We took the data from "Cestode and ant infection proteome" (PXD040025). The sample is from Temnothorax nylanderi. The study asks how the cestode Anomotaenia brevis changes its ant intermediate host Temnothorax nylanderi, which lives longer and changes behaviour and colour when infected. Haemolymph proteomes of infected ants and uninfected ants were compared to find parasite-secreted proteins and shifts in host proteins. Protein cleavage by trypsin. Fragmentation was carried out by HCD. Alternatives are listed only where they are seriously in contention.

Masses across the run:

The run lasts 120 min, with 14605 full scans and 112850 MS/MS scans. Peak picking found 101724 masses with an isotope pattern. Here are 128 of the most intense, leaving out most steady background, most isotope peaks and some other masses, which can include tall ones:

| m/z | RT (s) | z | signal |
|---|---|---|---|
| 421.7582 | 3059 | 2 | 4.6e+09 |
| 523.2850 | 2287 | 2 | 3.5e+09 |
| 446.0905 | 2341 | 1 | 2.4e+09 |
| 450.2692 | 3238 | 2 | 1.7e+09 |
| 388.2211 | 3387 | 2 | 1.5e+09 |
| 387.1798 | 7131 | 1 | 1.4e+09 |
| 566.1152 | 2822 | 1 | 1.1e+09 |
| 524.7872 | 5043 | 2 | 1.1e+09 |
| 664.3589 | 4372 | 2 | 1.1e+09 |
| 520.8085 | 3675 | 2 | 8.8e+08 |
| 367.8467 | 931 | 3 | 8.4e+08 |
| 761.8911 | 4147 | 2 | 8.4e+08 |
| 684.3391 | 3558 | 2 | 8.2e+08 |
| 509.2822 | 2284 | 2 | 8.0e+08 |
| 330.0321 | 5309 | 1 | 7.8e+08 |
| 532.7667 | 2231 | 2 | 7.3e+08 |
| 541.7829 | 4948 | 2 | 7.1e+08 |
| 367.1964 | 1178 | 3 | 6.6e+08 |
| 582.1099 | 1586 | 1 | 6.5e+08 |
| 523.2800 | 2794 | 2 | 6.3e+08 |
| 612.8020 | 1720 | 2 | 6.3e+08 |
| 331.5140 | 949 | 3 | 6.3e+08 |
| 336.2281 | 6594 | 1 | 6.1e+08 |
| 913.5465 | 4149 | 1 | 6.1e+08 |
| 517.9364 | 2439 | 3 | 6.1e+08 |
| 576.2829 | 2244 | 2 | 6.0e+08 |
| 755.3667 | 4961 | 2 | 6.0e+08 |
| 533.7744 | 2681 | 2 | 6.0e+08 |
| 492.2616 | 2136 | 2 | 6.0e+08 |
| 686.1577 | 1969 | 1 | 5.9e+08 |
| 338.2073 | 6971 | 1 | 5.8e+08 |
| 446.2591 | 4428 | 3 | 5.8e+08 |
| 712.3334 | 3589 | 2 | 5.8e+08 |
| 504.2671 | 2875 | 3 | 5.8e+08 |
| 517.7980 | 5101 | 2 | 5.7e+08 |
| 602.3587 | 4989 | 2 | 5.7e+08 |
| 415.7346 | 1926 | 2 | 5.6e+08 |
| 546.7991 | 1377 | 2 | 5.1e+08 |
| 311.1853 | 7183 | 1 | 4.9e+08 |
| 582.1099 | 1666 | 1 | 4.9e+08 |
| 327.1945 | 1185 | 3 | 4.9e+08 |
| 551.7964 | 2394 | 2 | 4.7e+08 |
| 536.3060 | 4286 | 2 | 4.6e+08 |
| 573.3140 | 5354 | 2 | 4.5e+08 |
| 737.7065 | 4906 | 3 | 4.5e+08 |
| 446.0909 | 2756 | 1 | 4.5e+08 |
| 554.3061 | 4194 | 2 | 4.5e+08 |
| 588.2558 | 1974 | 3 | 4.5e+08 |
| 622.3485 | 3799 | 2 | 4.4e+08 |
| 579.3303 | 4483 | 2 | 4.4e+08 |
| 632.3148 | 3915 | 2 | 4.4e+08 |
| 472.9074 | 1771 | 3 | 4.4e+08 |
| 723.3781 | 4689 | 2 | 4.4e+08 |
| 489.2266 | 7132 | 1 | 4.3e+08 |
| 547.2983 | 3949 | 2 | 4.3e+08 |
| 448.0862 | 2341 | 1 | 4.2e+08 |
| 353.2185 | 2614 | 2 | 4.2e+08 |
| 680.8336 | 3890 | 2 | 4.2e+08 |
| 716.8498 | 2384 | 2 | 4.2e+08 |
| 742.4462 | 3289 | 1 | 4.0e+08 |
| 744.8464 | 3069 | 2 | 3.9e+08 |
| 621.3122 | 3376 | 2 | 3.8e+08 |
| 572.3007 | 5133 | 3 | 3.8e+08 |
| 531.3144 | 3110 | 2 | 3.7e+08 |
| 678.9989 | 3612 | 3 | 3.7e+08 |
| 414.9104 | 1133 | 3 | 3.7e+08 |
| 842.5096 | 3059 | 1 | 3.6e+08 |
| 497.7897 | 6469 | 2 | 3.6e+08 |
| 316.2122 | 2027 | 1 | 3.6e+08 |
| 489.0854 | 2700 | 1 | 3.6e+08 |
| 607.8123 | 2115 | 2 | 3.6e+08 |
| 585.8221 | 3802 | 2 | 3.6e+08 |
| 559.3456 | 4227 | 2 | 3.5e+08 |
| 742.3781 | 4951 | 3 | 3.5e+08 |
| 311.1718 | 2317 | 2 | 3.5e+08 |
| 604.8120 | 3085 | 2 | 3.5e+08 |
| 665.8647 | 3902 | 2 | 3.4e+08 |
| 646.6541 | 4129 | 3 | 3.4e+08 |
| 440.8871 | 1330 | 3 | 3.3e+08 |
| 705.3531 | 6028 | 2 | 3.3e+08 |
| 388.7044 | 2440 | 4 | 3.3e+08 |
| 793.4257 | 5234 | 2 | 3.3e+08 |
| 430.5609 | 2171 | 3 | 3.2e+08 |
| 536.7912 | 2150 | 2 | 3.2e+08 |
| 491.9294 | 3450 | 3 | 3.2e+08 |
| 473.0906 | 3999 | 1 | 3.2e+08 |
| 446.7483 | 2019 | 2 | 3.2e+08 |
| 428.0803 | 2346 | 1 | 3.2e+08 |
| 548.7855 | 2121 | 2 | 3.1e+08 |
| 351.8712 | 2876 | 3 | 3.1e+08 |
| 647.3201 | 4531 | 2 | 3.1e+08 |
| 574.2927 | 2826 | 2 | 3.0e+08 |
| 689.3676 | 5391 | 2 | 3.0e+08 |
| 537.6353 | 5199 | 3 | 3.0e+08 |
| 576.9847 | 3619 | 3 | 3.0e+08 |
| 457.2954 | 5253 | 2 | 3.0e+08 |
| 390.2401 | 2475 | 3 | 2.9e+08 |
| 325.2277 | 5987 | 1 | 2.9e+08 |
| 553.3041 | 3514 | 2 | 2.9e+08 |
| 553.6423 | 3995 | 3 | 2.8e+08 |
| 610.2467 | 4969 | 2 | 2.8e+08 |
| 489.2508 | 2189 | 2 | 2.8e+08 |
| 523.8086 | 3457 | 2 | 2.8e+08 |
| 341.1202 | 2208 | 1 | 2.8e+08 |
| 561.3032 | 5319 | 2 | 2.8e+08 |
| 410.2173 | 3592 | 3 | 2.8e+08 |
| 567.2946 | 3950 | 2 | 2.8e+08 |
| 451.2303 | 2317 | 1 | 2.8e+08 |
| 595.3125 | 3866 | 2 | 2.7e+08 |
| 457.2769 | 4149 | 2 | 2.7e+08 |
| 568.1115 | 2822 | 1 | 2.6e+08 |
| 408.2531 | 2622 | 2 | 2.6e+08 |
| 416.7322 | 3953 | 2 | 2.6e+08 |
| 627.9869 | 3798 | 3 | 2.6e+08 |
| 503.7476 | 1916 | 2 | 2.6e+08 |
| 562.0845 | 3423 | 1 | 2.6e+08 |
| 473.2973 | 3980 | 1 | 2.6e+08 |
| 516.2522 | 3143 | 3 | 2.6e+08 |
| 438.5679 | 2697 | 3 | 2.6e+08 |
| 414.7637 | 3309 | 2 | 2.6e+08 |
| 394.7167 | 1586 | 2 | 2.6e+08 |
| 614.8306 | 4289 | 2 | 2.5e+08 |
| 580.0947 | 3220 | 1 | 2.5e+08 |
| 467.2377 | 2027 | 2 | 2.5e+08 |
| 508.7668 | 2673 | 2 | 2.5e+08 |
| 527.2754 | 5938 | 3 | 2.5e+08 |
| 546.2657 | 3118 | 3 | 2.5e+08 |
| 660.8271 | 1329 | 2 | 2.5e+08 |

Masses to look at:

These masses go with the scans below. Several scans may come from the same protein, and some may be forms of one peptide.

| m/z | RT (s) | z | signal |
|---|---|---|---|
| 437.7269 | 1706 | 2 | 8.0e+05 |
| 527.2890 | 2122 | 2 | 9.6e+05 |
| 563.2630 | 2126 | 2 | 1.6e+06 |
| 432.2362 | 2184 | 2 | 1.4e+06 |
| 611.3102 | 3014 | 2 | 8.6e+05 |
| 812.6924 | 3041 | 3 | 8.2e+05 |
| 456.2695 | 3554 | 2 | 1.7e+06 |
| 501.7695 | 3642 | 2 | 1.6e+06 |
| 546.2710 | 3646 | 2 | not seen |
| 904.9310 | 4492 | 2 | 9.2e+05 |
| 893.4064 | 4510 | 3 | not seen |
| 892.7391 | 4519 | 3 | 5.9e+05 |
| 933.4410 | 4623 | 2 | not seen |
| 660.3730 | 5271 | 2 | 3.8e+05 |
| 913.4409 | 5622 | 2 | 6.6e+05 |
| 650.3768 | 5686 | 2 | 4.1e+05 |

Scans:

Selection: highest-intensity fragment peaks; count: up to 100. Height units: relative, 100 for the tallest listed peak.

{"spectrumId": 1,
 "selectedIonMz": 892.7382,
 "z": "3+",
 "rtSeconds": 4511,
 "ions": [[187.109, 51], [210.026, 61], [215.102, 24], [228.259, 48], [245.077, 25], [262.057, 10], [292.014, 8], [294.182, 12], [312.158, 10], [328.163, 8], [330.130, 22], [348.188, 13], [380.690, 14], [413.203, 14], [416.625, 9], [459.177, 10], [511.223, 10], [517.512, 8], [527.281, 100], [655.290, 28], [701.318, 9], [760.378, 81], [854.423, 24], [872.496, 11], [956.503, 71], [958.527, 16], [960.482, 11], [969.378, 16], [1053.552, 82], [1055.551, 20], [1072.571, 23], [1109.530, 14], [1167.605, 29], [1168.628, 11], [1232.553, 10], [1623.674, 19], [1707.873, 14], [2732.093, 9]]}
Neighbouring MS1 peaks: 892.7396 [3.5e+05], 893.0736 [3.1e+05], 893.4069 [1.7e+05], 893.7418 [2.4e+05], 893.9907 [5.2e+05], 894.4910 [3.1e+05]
Leading candidate: DVDEC(+57.02)AAAHPPC(+57.02)SVNPPVPC(+57.02)LNTR (0.90)
From: Cubilin-like (LOC112463092, A0A6J1QWM0, Temnothorax curvispinosus)
Fragment assignments: a2 at 187.109; b2 at 215.102; internal-DE at 245.077; internal-PPV at 294.182; b3 at 330.130; y6++ at 380.690; b4 at 459.177; y9++ at 527.281; internal-PPC(+57.02)SVN at 655.290; y6 at 760.378; y15++ at 854.423; y8 at 956.503; b9 at 969.378; y9 at 1053.552; y20++ at 1109.530; y10 at 1167.605; b15 at 1623.674

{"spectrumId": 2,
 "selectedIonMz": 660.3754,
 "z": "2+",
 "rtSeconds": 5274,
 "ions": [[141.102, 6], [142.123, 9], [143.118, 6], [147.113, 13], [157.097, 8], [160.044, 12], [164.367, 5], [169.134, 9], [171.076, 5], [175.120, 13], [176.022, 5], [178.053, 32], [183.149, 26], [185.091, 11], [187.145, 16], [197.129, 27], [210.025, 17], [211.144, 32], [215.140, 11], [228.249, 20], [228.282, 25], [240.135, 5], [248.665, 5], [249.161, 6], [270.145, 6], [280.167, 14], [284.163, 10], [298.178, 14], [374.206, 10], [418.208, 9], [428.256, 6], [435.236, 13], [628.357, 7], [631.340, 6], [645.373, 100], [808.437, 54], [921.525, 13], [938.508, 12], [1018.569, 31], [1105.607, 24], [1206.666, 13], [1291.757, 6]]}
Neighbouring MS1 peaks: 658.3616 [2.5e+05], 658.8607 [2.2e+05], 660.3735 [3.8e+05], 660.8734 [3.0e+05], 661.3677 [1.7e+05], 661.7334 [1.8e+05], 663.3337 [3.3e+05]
Leading candidate: ITSPLYPLPYR (0.99)
From: Cubilin-like (LOC112463092, A0A6J1QWM0, Temnothorax curvispinosus)
Fragment assignments: internal-SP-CO at 157.097; y1 at 175.120; internal-PL-CO at 183.149; internal-SP at 185.091; a2 at 187.145; b2-H2O at 197.129; internal-PL at 211.144; b2 at 215.140; internal-SPL-H2O at 280.167; b3-H2O at 284.163; internal-SPL at 298.178; internal-PLY at 374.206; y3-NH3 at 418.208; y3 at 435.236; y5 at 645.373; y6 at 808.437; y7 at 921.525; y8 at 1018.569; y9 at 1105.607; y10 at 1206.666

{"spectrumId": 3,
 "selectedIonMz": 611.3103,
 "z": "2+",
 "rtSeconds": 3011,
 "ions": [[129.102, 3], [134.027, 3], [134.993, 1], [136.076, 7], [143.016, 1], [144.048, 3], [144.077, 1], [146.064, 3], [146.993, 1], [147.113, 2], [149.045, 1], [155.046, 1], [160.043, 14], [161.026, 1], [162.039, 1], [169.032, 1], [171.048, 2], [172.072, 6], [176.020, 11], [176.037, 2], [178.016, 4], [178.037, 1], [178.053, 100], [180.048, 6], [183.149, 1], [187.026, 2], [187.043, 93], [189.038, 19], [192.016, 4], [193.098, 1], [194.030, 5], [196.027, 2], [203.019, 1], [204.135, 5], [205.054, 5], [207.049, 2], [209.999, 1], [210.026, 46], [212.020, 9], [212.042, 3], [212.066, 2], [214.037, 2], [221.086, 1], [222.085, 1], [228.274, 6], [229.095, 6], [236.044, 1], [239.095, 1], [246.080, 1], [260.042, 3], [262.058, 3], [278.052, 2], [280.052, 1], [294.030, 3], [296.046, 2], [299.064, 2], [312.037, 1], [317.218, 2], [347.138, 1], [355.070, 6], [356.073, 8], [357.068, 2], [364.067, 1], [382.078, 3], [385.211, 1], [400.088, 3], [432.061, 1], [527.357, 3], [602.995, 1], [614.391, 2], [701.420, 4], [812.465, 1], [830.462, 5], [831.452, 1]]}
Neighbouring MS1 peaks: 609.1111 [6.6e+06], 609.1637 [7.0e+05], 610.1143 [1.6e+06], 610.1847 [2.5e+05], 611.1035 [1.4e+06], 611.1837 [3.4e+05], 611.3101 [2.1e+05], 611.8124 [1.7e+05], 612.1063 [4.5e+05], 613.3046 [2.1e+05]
Leading candidate: NGGYESSPLIGK (0.90)
From: Cubilin-like (LOC112463092, A0A6J1QWM0, Temnothorax curvispinosus)
Fragment assignments: y1-H2O at 129.102; imm. Y at 136.076; a2 at 144.077; y1 at 147.113; b2-NH3 at 155.046; b2 at 172.072; y2 at 204.135; b3-NH3 at 212.066; b3 at 229.095; y3 at 317.218; y5 at 527.357; y6 at 614.391; y7 at 701.420; y8 at 830.462

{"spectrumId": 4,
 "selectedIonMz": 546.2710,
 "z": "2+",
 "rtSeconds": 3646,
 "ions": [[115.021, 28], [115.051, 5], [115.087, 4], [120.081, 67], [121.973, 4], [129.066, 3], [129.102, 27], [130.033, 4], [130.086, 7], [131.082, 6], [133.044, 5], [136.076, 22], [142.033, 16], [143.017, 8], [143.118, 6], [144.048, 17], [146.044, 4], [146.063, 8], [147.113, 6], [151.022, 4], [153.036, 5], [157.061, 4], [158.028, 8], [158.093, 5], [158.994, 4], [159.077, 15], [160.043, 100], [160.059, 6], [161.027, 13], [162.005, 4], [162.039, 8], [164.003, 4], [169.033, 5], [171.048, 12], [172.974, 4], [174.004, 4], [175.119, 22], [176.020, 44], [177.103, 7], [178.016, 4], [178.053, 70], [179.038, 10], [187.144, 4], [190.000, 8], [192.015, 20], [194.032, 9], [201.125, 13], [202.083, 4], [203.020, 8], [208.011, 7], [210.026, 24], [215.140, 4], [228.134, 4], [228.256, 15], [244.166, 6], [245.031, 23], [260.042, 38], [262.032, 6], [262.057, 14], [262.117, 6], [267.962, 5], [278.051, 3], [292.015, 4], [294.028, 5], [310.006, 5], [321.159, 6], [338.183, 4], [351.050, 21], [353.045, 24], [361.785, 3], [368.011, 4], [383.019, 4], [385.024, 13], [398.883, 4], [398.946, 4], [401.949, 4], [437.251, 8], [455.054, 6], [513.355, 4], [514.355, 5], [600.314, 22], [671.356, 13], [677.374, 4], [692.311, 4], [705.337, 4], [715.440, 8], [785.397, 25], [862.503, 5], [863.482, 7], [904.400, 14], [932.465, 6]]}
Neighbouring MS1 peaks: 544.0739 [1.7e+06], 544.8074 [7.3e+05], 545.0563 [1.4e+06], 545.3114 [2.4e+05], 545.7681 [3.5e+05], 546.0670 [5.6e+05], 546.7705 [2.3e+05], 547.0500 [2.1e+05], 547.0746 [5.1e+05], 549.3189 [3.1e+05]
Leading candidate: TGFNAYVYR with an M+1 precursor (0.98)
From: Cubilin-like (LOC112463092, A0A6J1QWM0, Temnothorax curvispinosus)
Fragment assignments: imm. F at 120.081; a2 at 131.082; imm. Y at 136.076; y1-NH3 at 158.093; b2 at 159.077; y1 at 175.119; y2-NH3 at 321.159; y2 at 338.183; y3 at 437.251; y4 at 600.314; y5 at 671.356; y6 at 785.397; y7 at 932.465

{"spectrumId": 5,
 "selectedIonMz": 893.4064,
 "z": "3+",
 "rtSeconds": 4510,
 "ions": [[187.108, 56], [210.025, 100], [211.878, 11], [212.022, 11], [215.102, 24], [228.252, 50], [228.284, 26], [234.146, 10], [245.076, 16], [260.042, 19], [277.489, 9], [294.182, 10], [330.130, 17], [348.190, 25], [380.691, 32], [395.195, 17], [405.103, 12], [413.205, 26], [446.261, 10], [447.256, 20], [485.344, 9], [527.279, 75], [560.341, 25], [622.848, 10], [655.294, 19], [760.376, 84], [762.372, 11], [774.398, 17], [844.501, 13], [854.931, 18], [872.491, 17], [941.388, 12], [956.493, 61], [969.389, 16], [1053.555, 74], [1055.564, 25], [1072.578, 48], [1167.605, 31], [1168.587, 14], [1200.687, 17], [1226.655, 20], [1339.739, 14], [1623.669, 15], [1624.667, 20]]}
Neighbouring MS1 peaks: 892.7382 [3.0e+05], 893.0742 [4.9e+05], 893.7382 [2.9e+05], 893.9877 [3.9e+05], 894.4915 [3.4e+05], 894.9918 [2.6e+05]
Leading candidate: DVDEC(+57.02)AAAHPPC(+57.02)SVNPPVPC(+57.02)LNTR with an M+2 precursor (0.90)
From: Cubilin-like (LOC112463092, A0A6J1QWM0, Temnothorax curvispinosus)
Fragment assignments: a2 at 187.108; b2 at 215.102; internal-DE at 245.076; internal-PPV at 294.182; b3 at 330.130; y6++ at 380.691; y9++ at 527.279; y6 at 760.376; y8 at 956.493; b9 at 969.389; y9 at 1053.555; y10 at 1167.605; b15 at 1623.669; b15 isotope at 1624.667

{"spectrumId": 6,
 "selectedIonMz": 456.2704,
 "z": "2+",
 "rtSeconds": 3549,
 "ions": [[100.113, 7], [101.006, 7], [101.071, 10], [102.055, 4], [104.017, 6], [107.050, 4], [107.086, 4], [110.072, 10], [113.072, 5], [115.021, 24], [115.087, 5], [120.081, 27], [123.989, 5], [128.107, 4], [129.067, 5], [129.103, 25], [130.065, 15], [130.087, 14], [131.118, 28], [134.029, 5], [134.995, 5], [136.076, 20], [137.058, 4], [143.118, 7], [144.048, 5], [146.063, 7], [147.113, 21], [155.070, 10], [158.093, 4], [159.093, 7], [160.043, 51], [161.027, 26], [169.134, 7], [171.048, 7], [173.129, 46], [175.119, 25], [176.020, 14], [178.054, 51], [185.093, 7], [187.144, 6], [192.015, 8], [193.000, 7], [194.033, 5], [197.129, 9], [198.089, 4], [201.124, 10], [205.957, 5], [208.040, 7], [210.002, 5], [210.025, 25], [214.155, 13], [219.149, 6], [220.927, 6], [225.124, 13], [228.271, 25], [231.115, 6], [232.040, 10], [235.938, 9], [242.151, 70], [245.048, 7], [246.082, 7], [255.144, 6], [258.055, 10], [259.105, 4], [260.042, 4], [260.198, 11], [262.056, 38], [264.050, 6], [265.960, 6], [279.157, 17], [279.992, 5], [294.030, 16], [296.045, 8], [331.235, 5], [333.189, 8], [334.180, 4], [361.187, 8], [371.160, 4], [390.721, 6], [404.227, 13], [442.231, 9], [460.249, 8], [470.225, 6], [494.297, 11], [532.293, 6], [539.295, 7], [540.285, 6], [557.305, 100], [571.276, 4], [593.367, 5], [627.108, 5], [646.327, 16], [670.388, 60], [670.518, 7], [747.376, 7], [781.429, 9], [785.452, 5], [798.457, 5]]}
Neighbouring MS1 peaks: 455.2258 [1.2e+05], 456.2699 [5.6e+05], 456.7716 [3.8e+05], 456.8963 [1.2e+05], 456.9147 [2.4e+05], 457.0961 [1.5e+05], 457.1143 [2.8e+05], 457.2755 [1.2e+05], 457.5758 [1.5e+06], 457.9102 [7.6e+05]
Leading candidate: IQLPVGER (0.99)
From: Cubilin-like (LOC112463092, A0A6J1QWM0, Temnothorax curvispinosus)
Fragment assignments: imm. Q at 101.071; imm. E at 102.055; y1-NH3 at 158.093; y1 at 175.119; a2 at 214.155; b2-NH3 at 225.124; b2 at 242.151; y5++ at 279.157; y3 at 361.187; y7-H2O++ at 390.721; y4 at 460.249; y5-H2O at 539.295; y5-NH3 at 540.285; y5 at 557.305; y6 at 670.388; y7-NH3 at 781.429; y7 at 798.457
Probably mixed in: VFTSWTGGGAAASR (3+), giving y3 at 333.189; y4 at 404.227; y8 at 646.327; y9 at 747.376

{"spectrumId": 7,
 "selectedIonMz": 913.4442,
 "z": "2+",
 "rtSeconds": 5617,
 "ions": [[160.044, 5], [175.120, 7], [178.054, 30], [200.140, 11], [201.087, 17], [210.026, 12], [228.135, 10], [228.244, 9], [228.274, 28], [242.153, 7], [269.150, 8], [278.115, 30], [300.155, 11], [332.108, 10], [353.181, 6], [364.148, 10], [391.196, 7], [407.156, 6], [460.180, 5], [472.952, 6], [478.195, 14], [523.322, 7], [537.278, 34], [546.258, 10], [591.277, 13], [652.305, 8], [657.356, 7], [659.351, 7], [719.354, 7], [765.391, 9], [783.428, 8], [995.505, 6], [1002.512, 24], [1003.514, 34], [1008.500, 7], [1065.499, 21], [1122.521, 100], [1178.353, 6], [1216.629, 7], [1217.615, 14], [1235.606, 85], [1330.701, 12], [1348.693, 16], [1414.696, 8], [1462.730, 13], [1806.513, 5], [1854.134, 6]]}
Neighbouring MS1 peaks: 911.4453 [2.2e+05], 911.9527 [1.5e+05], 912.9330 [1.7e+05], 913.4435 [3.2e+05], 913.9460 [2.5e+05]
Leading candidate: AEYNILGGNELDGFTGR (0.99)
From: Cubilin-like (LOC112463092, A0A6J1QWM0, Temnothorax curvispinosus)
Fragment assignments: y1 at 175.120; internal-NI-CO at 200.140; b2 at 201.087; internal-NI at 228.135; internal-YN at 278.115; b3 at 364.148; internal-YNI at 391.196; internal-EYN at 407.156; b4-H2O at 460.180; b4 at 478.195; y5 at 537.278; b5 at 591.277; y6 at 652.305; y7 at 765.391; y10 at 1065.499; y11 at 1122.521; y12 at 1235.606; y13 at 1348.693; y14 at 1462.730

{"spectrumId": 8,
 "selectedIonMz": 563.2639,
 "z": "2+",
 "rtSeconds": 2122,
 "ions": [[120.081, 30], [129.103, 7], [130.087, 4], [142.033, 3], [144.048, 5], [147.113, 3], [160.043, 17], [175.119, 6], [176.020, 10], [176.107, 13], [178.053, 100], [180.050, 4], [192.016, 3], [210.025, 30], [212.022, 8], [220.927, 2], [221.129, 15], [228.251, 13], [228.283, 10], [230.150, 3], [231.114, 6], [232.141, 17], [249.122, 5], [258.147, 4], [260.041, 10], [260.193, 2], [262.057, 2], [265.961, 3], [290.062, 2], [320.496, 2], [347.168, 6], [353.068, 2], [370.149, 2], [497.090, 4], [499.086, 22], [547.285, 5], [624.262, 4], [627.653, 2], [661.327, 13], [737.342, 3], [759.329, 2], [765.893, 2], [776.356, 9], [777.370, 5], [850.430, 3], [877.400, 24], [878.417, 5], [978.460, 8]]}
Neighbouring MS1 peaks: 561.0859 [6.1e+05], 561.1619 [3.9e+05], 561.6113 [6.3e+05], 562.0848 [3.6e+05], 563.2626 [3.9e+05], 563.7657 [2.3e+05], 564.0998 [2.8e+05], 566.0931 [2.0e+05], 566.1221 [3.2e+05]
Leading candidate: FTTDNSIDGR (0.99)
From: Cubilin-like (LOC112463092, A0A6J1QWM0, Temnothorax curvispinosus)
Fragment assignments: imm. F at 120.081; y1 at 175.119; a2 at 221.129; b2-H2O at 231.114; y2 at 232.141; b2 at 249.122; y3 at 347.168; y5 at 547.285; y6 at 661.327; y7-NH3 at 759.329; y7 at 776.356; y8 at 877.400; y9 at 978.460

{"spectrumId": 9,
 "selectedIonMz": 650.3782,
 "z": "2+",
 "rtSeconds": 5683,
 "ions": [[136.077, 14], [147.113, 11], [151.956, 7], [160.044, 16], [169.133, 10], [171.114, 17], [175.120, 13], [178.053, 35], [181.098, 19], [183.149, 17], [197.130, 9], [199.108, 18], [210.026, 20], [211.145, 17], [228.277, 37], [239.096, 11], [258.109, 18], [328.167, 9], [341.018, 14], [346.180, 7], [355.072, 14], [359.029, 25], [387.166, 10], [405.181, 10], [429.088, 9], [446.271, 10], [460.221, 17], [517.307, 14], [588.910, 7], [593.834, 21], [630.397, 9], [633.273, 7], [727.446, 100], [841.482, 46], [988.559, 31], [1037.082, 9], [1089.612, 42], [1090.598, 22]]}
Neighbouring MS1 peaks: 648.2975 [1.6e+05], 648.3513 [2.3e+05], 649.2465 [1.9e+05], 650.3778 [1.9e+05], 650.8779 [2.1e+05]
Leading candidate: IPTFNPIAGITR (0.99)
From: Cubilin-like (LOC112463092, A0A6J1QWM0, Temnothorax curvispinosus)
Fragment assignments: internal-GI at 171.114; y1 at 175.120; internal-PT-H2O at 181.098; a2 at 183.149; internal-PT at 199.108; b2 at 211.145; internal-PTF-H2O at 328.167; internal-PTF at 346.180; y4 at 446.271; internal-PTFN at 460.221; y5 at 517.307; y11++ at 593.834; y6 at 630.397; y7 at 727.446; y8 at 841.482; y9 at 988.559; y10 at 1089.612

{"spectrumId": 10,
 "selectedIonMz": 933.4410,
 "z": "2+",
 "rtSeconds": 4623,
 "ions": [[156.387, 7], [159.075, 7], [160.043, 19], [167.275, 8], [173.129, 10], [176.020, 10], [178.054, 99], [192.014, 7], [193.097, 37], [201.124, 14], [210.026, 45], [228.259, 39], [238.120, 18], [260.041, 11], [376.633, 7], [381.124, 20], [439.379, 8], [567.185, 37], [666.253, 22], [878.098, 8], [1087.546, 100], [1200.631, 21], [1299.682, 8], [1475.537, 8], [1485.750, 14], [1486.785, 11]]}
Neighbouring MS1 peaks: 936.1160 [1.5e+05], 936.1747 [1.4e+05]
Leading candidate: (+57.02)-YC(+57.02)GEVIPAELETTGNR (0.40)
From: Cubilin-like (LOC112463092, A0A6J1QWM0, Temnothorax curvispinosus), if the peptide is right
Fragment assignments: internal-TG at 159.075; a1 at 193.097; b2 at 381.124; b4 at 567.185; b5 at 666.253; y10 at 1087.546; y11 at 1200.631; y12 at 1299.682; y14 at 1485.750

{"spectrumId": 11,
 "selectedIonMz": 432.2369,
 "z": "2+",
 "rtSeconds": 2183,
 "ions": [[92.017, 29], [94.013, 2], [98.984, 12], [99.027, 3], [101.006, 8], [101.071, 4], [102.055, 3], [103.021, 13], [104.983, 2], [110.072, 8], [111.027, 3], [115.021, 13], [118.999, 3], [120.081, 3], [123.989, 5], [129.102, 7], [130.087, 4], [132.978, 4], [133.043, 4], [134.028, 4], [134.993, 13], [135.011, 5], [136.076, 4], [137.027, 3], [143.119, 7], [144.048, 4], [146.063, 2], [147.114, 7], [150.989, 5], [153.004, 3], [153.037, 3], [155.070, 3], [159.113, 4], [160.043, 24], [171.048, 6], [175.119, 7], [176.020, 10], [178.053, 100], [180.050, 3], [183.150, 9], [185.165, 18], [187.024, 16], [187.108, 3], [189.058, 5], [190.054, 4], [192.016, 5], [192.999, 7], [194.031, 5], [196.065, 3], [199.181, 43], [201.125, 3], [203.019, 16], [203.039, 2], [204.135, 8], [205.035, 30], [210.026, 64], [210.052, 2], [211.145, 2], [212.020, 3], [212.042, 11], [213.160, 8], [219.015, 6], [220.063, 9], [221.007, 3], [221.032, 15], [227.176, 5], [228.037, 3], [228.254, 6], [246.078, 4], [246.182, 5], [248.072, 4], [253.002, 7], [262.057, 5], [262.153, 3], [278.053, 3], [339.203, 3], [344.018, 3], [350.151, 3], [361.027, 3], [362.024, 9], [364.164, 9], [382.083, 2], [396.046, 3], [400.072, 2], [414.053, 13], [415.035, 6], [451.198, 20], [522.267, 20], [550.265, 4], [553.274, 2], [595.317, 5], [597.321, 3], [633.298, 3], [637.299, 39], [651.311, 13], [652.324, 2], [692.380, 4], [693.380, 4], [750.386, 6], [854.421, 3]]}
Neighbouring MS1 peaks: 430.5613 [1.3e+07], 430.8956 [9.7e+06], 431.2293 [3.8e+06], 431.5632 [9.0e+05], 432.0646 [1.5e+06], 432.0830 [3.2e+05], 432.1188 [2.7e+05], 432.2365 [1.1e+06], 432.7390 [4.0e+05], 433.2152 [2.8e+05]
Leading candidate: LISVSC(+57.02)GK (0.99)
From: Cubilin-like (LOC112463092, A0A6J1QWM0, Temnothorax curvispinosus)
Fragment assignments: y1-H2O at 129.102; y1-NH3 at 130.087; imm. C(cam) at 133.043; y1 at 147.114; y2-NH3 at 187.108; a2 at 199.181; y2 at 204.135; b2 at 227.176; y3 at 364.164; y4 at 451.198; y5 at 550.265; y6 at 637.299; y7 at 750.386

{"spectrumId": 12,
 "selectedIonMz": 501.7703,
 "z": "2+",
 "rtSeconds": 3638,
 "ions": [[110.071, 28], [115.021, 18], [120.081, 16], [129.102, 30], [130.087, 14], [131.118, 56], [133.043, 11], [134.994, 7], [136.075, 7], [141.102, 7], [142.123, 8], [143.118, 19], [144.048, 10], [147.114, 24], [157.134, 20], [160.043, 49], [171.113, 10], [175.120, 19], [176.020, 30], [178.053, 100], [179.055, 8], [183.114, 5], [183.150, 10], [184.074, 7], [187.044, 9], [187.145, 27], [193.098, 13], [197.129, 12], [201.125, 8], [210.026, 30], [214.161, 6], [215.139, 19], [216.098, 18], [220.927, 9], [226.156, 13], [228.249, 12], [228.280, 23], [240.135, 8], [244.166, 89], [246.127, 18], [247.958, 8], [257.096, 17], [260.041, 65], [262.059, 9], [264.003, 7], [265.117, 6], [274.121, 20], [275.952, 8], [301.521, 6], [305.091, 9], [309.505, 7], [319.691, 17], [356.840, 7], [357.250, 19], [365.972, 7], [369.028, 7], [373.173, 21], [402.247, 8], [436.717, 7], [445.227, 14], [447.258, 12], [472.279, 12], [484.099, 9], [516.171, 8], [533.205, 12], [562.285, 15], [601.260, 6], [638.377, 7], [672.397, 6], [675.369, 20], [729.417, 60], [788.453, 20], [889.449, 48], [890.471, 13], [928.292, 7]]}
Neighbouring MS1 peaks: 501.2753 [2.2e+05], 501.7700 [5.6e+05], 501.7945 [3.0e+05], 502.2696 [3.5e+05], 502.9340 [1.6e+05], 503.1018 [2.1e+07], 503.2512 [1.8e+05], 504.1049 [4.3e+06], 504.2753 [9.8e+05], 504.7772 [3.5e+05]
Leading candidate: LC(+57.02)GSIDLPK (0.99)
From: Cubilin-like (LOC112463092, A0A6J1QWM0, Temnothorax curvispinosus)
Fragment assignments: y1-H2O at 129.102; y1-NH3 at 130.087; imm. C(cam) at 133.043; y1 at 147.114; y2-H2O at 226.156; y2 at 244.166; a2 at 246.127; b2 at 274.121; internal-C(+57.02)GS at 305.091; y3 at 357.250; internal-GSID at 373.173; y8-NH3++ at 436.717; y8++ at 445.227; y4 at 472.279; y6 at 672.397; y7 at 729.417; y8 at 889.449

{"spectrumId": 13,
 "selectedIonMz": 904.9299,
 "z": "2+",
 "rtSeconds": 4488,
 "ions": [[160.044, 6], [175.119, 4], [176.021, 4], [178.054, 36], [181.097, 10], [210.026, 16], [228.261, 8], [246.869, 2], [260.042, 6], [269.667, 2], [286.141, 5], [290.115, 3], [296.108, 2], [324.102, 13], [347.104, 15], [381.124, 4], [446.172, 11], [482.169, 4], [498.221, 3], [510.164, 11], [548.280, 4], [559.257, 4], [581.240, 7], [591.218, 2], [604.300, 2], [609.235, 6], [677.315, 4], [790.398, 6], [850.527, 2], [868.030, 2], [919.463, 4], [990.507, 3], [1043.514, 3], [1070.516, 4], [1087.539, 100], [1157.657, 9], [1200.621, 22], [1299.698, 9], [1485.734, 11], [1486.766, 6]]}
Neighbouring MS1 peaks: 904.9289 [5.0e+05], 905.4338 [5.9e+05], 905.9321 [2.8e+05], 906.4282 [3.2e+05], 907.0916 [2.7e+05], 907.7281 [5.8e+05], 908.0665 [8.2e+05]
Leading candidate: YC(+57.02)GEVIPAELETTGNR (0.99)
From: Cubilin-like (LOC112463092, A0A6J1QWM0, Temnothorax curvispinosus)
Fragment assignments: y1 at 175.119; internal-GEV at 286.141; a2 at 296.108; b2 at 324.102; internal-C(+57.02)GE at 347.104; b3 at 381.124; internal-C(+57.02)GEV at 446.172; a4 at 482.169; b4 at 510.164; y5 at 548.280; a5 at 581.240; b5-H2O at 591.218; b5 at 609.235; y6 at 677.315; y7 at 790.398; y8 at 919.463; y10-NH3 at 1070.516; y10 at 1087.539; y11 at 1200.621; y12 at 1299.698; y14 at 1485.734

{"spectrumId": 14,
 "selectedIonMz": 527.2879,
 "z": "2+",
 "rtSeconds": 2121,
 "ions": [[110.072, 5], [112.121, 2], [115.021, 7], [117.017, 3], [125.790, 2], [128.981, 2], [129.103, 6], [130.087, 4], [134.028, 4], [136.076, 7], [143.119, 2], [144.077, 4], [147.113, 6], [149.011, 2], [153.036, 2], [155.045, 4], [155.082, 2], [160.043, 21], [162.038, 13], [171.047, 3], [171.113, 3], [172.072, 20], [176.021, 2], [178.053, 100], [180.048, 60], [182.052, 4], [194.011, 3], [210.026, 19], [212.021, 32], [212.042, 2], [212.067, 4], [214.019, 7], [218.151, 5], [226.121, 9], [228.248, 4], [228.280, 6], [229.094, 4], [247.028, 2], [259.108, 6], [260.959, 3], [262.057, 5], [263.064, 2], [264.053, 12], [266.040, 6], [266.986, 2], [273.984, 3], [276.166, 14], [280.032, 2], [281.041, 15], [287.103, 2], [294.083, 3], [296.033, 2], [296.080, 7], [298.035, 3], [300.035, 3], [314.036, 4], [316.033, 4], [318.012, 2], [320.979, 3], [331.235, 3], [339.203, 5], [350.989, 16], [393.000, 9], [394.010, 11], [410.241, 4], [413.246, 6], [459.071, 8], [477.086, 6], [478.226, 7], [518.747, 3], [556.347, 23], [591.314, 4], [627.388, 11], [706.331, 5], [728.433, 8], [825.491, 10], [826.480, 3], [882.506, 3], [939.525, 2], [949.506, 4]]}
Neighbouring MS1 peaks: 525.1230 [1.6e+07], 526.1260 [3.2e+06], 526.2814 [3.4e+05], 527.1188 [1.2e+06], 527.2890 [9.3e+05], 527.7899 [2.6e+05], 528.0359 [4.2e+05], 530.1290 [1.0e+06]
Leading candidate: NGGPTAPQIAK (0.99)
From: Cubilin-like (LOC112463092, A0A6J1QWM0, Temnothorax curvispinosus)
Fragment assignments: y1-H2O at 129.103; y1-NH3 at 130.087; a2 at 144.077; y1 at 147.113; b2-NH3 at 155.045; b2 at 172.072; b3-NH3 at 212.067; y2 at 218.151; b3 at 229.094; y3 at 331.235; y8++ at 413.246; y5 at 556.347; y6 at 627.388; y7 at 728.433; y8 at 825.491; y9 at 882.506; y10 at 939.525

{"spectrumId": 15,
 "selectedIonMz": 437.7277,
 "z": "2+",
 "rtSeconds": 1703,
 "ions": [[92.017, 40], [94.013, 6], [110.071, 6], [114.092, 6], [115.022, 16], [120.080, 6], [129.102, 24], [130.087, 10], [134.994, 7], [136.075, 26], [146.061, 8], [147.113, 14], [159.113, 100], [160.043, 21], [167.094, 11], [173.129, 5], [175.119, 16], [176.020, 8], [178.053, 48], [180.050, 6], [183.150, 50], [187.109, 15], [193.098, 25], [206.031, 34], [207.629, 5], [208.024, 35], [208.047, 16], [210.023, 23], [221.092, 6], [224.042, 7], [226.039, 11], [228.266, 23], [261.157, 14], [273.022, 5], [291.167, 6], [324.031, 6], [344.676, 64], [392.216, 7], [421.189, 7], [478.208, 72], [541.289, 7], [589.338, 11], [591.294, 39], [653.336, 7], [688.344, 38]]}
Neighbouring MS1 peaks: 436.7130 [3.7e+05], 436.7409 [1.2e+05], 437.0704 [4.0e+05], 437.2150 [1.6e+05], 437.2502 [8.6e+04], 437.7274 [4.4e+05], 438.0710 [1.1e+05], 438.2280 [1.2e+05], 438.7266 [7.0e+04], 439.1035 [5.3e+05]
Leading candidate: SVPIGC(+57.02)GGK (0.99)
From: Cubilin-like (LOC112463092, A0A6J1QWM0, Temnothorax curvispinosus)
Fragment assignments: y1-H2O at 129.102; y1-NH3 at 130.087; y1 at 147.113; a2 at 159.113; b2 at 187.109; y3 at 261.157; y7++ at 344.676; y4 at 421.189; y5 at 478.208; y6 at 591.294; y7 at 688.344

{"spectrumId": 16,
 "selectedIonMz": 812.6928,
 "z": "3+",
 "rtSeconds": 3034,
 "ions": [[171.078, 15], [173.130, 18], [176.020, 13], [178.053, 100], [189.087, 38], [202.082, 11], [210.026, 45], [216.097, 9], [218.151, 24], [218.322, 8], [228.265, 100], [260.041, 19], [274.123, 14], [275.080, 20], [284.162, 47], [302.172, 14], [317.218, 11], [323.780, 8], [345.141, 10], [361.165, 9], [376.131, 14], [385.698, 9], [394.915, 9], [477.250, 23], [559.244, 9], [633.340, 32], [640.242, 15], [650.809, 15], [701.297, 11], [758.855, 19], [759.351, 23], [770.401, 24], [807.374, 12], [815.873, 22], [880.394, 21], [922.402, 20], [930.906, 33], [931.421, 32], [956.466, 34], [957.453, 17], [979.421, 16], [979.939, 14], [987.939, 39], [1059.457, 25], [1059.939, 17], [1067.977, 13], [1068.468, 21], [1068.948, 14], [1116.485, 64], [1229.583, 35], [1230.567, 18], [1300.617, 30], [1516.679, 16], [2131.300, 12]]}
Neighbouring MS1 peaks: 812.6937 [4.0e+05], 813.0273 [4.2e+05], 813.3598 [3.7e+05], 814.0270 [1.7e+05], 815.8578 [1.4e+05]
Leading candidate: TSIC(+57.02)NTENSEALC(+57.02)GEHGVC(+57.02)VAK (0.99)
From: Cubilin-like (LOC112463092, A0A6J1QWM0, Temnothorax curvispinosus)
Fragment assignments: b2-H2O at 171.078; b2 at 189.087; internal-NS at 202.082; internal-NT at 216.097; y2 at 218.151; internal-IC(+57.02) at 274.123; internal-C(+57.02)N at 275.080; b3-H2O at 284.162; b3 at 302.172; y3 at 317.218; internal-NTE at 345.141; internal-C(+57.02)NT at 376.131; y4 at 477.250; y6 at 633.340; y12++ at 650.809; y14++ at 758.855; y14++ isotope at 759.351; y7 at 770.401; y15++ at 815.873; y16++ at 880.394; y17-NH3++ at 922.402; y9 at 956.466; y18-NH3++ at 979.421; y18++ at 987.939; y10 at 1116.485; y11 at 1229.583; y12 at 1300.617; y14 at 1516.679

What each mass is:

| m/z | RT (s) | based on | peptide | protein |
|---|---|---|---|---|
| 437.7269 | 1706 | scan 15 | SVPIGC(+57.02)GGK | Cubilin-like (A0A6J1QWM0) |
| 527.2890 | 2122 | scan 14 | NGGPTAPQIAK | Cubilin-like (A0A6J1QWM0) |
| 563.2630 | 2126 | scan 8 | FTTDNSIDGR | Cubilin-like (A0A6J1QWM0) |
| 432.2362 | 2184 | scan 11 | LISVSC(+57.02)GK | Cubilin-like (A0A6J1QWM0) |
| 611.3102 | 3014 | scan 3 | NGGYESSPLIGK | Cubilin-like (A0A6J1QWM0) |
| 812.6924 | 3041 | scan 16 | TSIC(+57.02)NTENSEALC(+57.02)GEHGVC(+57.02)VAK | Cubilin-like (A0A6J1QWM0) |
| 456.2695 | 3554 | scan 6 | IQLPVGER | Cubilin-like (A0A6J1QWM0) |
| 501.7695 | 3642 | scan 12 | LC(+57.02)GSIDLPK | Cubilin-like (A0A6J1QWM0) |
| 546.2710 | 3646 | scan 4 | TGFNAYVYR with an M+1 precursor | Cubilin-like (A0A6J1QWM0) |
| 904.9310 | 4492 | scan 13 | YC(+57.02)GEVIPAELETTGNR | Cubilin-like (A0A6J1QWM0) |
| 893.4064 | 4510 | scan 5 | DVDEC(+57.02)AAAHPPC(+57.02)SVNPPVPC(+57.02)LNTR with an M+2 precursor | Cubilin-like (A0A6J1QWM0) |
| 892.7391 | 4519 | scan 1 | DVDEC(+57.02)AAAHPPC(+57.02)SVNPPVPC(+57.02)LNTR | Cubilin-like (A0A6J1QWM0) |
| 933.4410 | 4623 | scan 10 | (+57.02)-YC(+57.02)GEVIPAELETTGNR (only a guess) | Cubilin-like (A0A6J1QWM0), if the peptide is right |
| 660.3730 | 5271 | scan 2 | ITSPLYPLPYR | Cubilin-like (A0A6J1QWM0) |
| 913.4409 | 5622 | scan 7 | AEYNILGGNELDGFTGR | Cubilin-like (A0A6J1QWM0) |
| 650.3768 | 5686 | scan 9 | IPTFNPIAGITR | Cubilin-like (A0A6J1QWM0) |

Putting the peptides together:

- Scans 1, 2, 3, 4, 5, 6, 7, 8, 9, 11, 12, 13, 14, 15 and 16: 14 peptides of Cubilin-like (LOC112463092, A0A6J1QWM0, Temnothorax curvispinosus). These scans cover residues 127-138, 245-266, 293-316, 776-783, 957-966, 1160-1171, 1410-1418, 1563-1571, 1878-1885, 1913-1940, 2159-2167, 2250-2265 and 2827-2837 of its 3744 residues. Scan 10 may belong here too.